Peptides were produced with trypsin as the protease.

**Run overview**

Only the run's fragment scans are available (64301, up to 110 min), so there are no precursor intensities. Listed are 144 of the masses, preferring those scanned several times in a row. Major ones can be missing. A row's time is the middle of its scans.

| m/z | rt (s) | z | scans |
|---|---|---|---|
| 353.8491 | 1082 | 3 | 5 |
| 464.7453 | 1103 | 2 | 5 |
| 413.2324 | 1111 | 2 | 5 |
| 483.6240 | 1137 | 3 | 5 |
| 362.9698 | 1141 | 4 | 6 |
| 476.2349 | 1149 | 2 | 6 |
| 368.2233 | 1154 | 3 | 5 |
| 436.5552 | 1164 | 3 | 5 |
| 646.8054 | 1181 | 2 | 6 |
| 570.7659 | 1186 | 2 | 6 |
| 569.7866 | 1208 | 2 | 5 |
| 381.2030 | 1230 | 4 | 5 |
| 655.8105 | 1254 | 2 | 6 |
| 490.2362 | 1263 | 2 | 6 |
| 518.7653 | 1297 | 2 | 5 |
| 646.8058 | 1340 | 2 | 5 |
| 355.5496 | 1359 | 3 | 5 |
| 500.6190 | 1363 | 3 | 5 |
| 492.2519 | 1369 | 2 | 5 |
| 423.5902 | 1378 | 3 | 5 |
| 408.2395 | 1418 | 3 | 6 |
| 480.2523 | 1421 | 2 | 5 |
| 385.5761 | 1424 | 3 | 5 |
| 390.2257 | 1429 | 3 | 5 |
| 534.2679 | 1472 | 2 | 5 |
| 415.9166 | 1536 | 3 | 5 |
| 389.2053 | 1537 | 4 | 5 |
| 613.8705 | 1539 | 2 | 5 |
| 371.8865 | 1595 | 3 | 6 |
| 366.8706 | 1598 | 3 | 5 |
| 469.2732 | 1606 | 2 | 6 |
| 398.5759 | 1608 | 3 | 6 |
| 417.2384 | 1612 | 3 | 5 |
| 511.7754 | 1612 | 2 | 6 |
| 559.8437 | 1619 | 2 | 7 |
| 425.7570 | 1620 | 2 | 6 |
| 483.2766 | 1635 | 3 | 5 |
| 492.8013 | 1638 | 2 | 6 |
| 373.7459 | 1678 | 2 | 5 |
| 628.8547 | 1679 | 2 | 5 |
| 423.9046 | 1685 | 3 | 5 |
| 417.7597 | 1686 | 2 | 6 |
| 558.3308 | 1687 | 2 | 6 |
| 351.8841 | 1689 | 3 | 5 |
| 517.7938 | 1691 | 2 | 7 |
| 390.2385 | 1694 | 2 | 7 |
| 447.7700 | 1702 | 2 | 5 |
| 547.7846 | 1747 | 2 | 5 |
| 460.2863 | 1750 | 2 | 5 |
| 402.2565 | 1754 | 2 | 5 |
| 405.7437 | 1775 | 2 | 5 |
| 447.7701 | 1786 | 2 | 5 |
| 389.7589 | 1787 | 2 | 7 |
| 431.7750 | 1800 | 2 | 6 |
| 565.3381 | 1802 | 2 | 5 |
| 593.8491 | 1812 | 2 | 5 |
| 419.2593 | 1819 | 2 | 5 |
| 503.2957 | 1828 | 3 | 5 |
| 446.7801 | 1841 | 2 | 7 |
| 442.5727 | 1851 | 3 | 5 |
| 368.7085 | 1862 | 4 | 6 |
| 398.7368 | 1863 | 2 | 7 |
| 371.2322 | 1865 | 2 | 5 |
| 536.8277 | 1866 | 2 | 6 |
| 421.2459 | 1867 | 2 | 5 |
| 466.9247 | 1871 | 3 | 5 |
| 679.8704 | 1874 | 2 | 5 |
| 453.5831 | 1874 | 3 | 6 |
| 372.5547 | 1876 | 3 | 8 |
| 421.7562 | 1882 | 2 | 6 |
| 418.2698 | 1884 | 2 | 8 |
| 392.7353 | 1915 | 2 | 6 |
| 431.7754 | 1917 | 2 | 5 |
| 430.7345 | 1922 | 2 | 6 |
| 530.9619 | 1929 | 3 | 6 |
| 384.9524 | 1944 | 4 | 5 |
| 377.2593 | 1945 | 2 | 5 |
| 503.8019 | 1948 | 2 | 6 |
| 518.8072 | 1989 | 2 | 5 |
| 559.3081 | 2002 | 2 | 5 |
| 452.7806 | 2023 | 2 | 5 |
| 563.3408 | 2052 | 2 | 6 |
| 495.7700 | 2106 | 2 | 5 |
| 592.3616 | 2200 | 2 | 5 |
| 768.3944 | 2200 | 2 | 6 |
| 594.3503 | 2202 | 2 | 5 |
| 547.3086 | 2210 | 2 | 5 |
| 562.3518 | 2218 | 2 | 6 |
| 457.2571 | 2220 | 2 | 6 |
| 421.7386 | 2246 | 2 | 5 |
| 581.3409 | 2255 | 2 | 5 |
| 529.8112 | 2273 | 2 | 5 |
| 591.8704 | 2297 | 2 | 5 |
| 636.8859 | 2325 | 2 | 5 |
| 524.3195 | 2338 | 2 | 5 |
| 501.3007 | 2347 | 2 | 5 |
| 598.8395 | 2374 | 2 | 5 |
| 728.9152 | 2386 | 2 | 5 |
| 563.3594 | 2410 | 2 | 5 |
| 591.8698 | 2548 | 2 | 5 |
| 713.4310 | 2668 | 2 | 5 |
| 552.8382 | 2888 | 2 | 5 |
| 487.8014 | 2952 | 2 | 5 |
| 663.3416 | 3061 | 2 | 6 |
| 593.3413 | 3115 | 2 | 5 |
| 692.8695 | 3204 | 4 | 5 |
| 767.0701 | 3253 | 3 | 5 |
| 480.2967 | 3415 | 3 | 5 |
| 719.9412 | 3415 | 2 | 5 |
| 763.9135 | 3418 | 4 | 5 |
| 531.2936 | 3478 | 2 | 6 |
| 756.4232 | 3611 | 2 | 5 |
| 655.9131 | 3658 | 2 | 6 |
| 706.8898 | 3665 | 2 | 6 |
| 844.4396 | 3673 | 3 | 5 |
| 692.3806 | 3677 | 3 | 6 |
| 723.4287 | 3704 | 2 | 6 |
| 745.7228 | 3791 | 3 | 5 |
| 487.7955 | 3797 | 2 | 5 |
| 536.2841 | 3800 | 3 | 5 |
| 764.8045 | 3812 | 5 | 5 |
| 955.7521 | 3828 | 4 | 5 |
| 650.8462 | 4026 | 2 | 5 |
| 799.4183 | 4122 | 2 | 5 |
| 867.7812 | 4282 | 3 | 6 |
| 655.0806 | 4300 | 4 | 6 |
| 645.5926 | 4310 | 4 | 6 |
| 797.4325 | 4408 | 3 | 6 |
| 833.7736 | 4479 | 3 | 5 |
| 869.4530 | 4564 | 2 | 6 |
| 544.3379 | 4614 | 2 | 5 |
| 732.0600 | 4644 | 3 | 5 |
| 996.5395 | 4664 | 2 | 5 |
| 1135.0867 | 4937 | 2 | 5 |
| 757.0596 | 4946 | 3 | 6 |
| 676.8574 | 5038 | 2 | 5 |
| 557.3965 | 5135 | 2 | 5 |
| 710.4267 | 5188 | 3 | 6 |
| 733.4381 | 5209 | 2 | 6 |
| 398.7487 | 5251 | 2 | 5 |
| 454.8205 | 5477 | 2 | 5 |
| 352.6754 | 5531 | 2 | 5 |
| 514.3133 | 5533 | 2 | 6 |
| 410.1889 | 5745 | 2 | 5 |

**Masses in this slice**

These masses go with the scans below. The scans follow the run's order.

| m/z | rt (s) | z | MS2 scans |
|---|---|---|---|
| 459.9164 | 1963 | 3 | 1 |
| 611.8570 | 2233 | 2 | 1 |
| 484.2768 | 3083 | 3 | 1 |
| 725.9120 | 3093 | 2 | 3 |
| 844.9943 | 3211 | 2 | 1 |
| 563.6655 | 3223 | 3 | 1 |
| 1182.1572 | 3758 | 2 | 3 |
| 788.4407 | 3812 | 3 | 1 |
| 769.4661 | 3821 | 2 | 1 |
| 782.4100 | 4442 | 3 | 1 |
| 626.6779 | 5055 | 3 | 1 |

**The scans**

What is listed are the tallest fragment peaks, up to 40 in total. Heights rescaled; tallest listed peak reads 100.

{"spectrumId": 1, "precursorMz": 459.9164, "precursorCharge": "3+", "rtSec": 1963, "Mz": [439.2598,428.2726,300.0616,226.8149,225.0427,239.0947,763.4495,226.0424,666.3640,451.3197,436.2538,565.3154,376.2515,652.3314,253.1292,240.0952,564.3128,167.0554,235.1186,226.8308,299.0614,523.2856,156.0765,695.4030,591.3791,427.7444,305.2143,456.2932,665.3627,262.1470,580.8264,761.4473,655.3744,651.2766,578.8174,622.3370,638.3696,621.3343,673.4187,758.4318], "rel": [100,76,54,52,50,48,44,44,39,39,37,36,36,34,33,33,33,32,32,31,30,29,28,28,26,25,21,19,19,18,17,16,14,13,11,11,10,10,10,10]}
Assignments:
451.3197	y(1)
655.3744	y(3)
376.2515	b(1)
523.2856	b(2)
652.3314	b(3)
591.3791	y(3)-CH4SO
305.2143	cleaved tag
Ranking:
1. [TMTpro]-AM[Oxidation]EAGM[Oxidation]K[TMTpro] [high, 90%]

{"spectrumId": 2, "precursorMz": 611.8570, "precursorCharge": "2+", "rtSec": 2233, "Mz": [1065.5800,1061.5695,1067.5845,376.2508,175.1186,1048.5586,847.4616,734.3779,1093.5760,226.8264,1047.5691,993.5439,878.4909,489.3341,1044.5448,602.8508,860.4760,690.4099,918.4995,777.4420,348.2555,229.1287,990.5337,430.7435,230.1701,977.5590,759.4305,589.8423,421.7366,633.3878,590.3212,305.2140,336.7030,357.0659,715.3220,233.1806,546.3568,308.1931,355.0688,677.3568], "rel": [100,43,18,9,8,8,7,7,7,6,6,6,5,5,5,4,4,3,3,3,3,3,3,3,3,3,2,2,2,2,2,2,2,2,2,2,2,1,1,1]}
Assignments:
175.1186	y(1)
590.3212	y(6)
677.3568	y(7)
734.3779	y(8)
847.4616	y(9)
376.2508	b(1)
489.3341	b(2)
546.3568	b(3)
633.3878	b(4)
690.4099	b(5)
777.4420	b(6)
878.4909	b(7)
977.5590	b(8)
229.1287	y(2)-NH3
759.4305	b(6)-H2O
860.4760	b(7)-H2O
348.2555	a(1)
602.8508	parent-H2O++
305.2140	cleaved tag
Ranking:
1. [TMTpro]-AIGSGSTVAR [very high, 99%]

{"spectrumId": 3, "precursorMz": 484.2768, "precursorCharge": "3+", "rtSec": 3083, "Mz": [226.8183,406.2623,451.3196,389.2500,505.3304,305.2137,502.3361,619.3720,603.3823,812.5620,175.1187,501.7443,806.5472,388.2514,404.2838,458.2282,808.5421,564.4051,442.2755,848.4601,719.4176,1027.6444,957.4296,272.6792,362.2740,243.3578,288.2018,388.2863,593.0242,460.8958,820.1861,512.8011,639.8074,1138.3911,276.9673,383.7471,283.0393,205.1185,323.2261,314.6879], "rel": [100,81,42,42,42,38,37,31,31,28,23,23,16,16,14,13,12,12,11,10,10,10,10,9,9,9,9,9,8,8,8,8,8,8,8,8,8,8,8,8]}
Assignments:
175.1187	y(1)
288.2018	y(2)
389.2500	y(3)
502.3361	y(4)
603.3823	y(5)
406.2623	b(1)
505.3304	b(2)
619.3720	b(3)
305.2137	cleaved tag
Ranking:
1. [TMTpro]-TVNNDTLTIR [very high, 99%]

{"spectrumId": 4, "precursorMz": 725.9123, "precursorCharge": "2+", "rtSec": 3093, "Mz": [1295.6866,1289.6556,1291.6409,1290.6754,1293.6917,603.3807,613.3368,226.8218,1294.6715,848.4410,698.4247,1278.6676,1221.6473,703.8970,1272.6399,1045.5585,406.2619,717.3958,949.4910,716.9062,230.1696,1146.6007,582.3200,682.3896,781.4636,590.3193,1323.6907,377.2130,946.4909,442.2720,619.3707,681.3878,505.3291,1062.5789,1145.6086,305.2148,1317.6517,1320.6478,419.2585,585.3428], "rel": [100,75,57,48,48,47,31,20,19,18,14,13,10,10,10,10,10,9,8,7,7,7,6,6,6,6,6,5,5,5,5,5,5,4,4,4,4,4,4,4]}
Same neutral mass as scan 3, at another charge and at about the same time. The peaks in common include scan 3's b(1), b(2), b(3) and y(5).
Assignments:
603.3807	y(5)
946.4909	y(8)
1045.5585	y(9)
406.2619	b(1)
505.3291	b(2)
619.3707	b(3)
848.4410	b(5)
949.4910	b(6)
1062.5789	b(7)
1145.6086	b(8)-H2O
1146.6007	b(8)-NH3
716.9062	parent-H2O++
717.3958	parent-NH3++
305.2148	cleaved tag
Ranking:
1. [TMTpro]-TVNNDTLTIR [very high, 99%]

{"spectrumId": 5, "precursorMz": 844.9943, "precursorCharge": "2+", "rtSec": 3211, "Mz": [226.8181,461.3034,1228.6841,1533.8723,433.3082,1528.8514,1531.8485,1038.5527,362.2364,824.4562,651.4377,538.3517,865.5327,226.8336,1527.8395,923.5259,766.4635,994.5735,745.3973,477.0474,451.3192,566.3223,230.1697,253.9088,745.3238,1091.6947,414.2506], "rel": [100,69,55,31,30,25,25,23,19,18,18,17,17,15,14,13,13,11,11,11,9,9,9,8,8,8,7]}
Assignments:
451.3192	y(1)
538.3517	y(2)
651.4377	y(3)
766.4635	y(4)
865.5327	y(5)
994.5735	y(6)
566.3223	y(7)++
1228.6841	y(8)
362.2364	b(1)
461.3034	b(2)
824.4562	b(5)
923.5259	b(6)
1038.5527	b(7)
433.3082	a(2)
Ranking:
1. [TMTpro]-GVPHEVDLSK[TMTpro] [very high, 99%]

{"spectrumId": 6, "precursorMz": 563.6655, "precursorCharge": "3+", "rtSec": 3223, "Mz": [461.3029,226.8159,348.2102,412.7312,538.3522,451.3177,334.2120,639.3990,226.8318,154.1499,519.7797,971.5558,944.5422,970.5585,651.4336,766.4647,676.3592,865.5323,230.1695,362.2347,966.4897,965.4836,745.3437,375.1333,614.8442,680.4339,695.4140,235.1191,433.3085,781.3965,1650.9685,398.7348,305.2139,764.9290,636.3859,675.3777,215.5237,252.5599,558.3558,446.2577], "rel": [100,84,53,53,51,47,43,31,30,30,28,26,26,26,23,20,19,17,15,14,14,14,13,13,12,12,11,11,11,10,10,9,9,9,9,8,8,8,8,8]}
The same neutral mass as scan 5, in a different charge state and at about the same time. Recurring here: that scan's b(1), b(2), y(1), y(2), y(3), y(4) and y(5).
Assignments:
451.3177	y(1)
538.3522	y(2)
651.4336	y(3)
766.4647	y(4)
865.5323	y(5)
614.8442	y(8)++
362.2347	b(1)
461.3029	b(2)
558.3558	b(3)
695.4140	b(4)
348.2102	b(4)++
412.7312	b(5)++
519.7797	b(7)++
433.3085	a(2)
235.1191	int PH
305.2139	cleaved tag
Ranking:
1. [TMTpro]-GVPHEVDLSK[TMTpro] [very high, 99%]

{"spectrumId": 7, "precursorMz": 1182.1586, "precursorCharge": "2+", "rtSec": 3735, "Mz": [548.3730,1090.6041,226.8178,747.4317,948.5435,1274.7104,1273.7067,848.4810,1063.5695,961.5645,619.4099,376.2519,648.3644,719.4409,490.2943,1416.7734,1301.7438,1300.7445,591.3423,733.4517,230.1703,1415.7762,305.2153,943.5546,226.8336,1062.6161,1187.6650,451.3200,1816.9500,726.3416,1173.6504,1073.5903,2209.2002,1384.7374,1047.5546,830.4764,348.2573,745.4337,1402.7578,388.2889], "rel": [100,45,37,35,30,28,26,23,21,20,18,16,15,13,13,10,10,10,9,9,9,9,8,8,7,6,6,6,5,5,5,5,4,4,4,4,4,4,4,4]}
Assignments:
451.3200	y(1)
548.3730	y(2)
619.4099	y(3)
733.4517	y(4)
948.5435	y(6)
1063.5695	y(7)
1273.7067	y(9)
1402.7578	y(10)
376.2519	b(1)
490.2943	b(2)
591.3423	b(3)
648.3644	b(4)
747.4317	b(5)
848.4810	b(6)
961.5645	b(7)
1090.6041	b(8)
1187.6650	b(9)
1300.7445	b(10)
1415.7762	b(11)
1384.7374	y(10)-H2O
830.4764	b(6)-H2O
943.5546	b(7)-H2O
348.2573	a(1)
719.4409	a(5)
1062.6161	a(8)
1173.6504	parent-NH3++
305.2153	cleaved tag
1274.7104	y(9) iso1
1301.7438	b(10) iso1
1416.7734	b(11) iso1
Ranking:
1. [TMTpro]-ANTGVTLEPIN[Deamidated]SQNAPK[TMTpro] [very high, 99%]

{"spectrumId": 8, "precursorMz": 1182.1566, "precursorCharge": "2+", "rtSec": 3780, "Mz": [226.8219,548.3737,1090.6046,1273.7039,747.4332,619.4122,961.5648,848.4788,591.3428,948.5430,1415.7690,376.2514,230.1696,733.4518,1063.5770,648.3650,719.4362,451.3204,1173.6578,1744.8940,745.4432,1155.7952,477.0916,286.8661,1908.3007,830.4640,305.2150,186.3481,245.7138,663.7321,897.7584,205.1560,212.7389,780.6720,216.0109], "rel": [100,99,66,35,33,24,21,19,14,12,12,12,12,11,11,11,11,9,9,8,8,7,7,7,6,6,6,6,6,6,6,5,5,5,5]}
The same precursor as scan 7. Shared peaks include that scan's b(11), y(1), y(2), y(3), y(4), y(6), y(7) and y(9).
Assignments:
451.3204	y(1)
548.3737	y(2)
619.4122	y(3)
733.4518	y(4)
948.5430	y(6)
1063.5770	y(7)
1273.7039	y(9)
376.2514	b(1)
591.3428	b(3)
648.3650	b(4)
747.4332	b(5)
848.4788	b(6)
961.5648	b(7)
1090.6046	b(8)
1415.7690	b(11)
1744.8940	b(14)
830.4640	b(6)-H2O
719.4362	a(5)
305.2150	cleaved tag
Ranking:
1. [TMTpro]-ANTGVTLEPIN[Deamidated]SQNAPK[TMTpro] [very high, 99%]

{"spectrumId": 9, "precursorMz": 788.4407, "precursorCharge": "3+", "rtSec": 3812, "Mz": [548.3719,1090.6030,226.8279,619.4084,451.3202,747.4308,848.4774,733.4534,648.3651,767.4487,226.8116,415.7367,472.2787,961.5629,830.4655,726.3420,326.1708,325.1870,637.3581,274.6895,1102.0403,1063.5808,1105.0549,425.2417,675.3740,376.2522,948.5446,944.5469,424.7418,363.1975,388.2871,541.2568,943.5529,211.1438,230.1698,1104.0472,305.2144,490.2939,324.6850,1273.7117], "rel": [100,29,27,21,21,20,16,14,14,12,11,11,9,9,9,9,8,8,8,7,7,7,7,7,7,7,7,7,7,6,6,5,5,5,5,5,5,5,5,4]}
The same neutral mass as scan 8, at another charge. The peaks in common include scan 8's b(8), y(1), y(2), y(3), y(4), y(6), y(7) and y(9).
Assignments:
451.3202	y(1)
548.3719	y(2)
274.6895	y(2)++
619.4084	y(3)
733.4534	y(4)
948.5446	y(6)
1063.5808	y(7)
1273.7117	y(9)
637.3581	y(9)++
376.2522	b(1)
490.2939	b(2)
648.3651	b(4)
747.4308	b(5)
848.4774	b(6)
961.5629	b(7)
1090.6030	b(8)
472.2787	b(2)-H2O
830.4655	b(6)-H2O
943.5529	b(7)-H2O
944.5469	b(7)-NH3
211.1438	int PI
326.1708	int PIN[Deamidated]
305.2144	cleaved tag
Ranking:
1. [TMTpro]-ANTGVTLEPIN[Deamidated]SQNAPK[TMTpro] [high, 95%]

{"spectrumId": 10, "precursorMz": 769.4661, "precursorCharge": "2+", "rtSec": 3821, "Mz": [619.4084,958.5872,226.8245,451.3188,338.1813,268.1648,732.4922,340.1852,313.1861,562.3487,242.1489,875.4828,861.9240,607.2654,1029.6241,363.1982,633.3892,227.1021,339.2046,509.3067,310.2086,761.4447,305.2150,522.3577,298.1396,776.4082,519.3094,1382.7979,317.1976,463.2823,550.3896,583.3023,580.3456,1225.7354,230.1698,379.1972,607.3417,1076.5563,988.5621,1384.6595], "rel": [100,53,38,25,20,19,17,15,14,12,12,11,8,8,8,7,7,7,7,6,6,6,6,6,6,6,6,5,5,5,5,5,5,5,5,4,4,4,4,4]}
Assignments:
451.3188	y(1)
522.3577	y(2)
619.4084	y(3)
732.4922	y(4)
958.5872	y(6)
1029.6241	y(7)
1225.7354	y(9)
242.1489	b(2)
313.1861	b(3)
509.3067	b(5)
580.3456	b(6)
227.1021	int PE
268.1648	int APV
298.1396	int APE
339.2046	int APVA
340.1852	int PEL
607.3417	int PVAPEL
305.2150	cleaved tag
Ranking:
1. LQAPVAPELPAK[TMTpro] [very high, 99%]

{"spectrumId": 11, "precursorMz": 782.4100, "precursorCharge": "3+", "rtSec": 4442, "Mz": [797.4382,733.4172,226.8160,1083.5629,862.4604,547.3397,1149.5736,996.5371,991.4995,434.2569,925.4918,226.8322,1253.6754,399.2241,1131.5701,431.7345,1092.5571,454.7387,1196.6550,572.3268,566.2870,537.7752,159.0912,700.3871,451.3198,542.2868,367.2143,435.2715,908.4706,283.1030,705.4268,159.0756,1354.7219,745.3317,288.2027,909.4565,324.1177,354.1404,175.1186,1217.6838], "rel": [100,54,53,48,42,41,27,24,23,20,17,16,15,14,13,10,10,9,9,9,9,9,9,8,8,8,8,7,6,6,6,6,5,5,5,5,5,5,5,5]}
Assignments:
175.1186	y(1)
288.2027	y(2)
435.2715	y(3)
572.3268	y(4)
700.3871	y(5)
797.4382	y(6)
399.2241	y(6)++
925.4918	y(7)
996.5371	y(8)
1083.5629	y(9)
542.2868	y(9)++
1196.6550	y(10)
1253.6754	y(11)
1354.7219	y(12)
434.2569	b(1)
547.3397	b(2)
733.4172	b(3)
862.4604	b(4)
991.4995	b(5)
1092.5571	b(6)
1149.5736	b(7)
908.4706	y(7)-NH3
454.7387	y(7)-NH3++
1131.5701	b(7)-H2O
705.4268	a(3)
159.0756	int TG
159.0912	imm W
Ranking:
1. [TMTpro]-ELWEETGISAQPQHFIR [very high, 99%]

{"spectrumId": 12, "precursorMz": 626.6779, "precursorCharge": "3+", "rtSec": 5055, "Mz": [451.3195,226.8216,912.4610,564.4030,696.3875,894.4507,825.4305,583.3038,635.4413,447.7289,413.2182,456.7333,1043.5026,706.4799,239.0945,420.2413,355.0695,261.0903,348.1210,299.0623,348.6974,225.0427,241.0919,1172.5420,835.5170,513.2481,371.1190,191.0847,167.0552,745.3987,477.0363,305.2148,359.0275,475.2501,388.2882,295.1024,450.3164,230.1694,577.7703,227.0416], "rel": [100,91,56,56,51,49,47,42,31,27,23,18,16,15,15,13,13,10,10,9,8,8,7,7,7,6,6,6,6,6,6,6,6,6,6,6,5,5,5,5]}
Assignments:
451.3195	y(1)
564.4030	y(2)
635.4413	y(3)
706.4799	y(4)
835.5170	y(5)
420.2413	b(1)
583.3038	b(2)
696.3875	b(3)
825.4305	b(4)
912.4610	b(5)
1043.5026	b(6)
1172.5420	b(7)
894.4507	b(5)-H2O
261.0903	int ME
348.1210	int ESM
305.2148	cleaved tag
Ranking:
1. [TMTpro]-DYIESMEAALK[TMTpro] [very high, 99%]

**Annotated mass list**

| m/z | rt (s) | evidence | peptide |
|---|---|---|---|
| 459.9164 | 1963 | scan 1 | [TMTpro]-AM[Oxidation]EAGM[Oxidation]K[TMTpro] |
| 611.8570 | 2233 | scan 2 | [TMTpro]-AIGSGSTVAR |
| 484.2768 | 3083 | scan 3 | [TMTpro]-TVNNDTLTIR |
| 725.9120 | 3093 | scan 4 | [TMTpro]-TVNNDTLTIR |
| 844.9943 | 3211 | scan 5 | [TMTpro]-GVPHEVDLSK[TMTpro] |
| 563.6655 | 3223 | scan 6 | [TMTpro]-GVPHEVDLSK[TMTpro] |
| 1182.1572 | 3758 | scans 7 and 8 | [TMTpro]-ANTGVTLEPIN[Deamidated]SQNAPK[TMTpro] |
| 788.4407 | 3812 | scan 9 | [TMTpro]-ANTGVTLEPIN[Deamidated]SQNAPK[TMTpro] |
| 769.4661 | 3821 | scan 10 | LQAPVAPELPAK[TMTpro] |
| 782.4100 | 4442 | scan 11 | [TMTpro]-ELWEETGISAQPQHFIR |
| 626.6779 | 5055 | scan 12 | [TMTpro]-DYIESMEAALK[TMTpro] |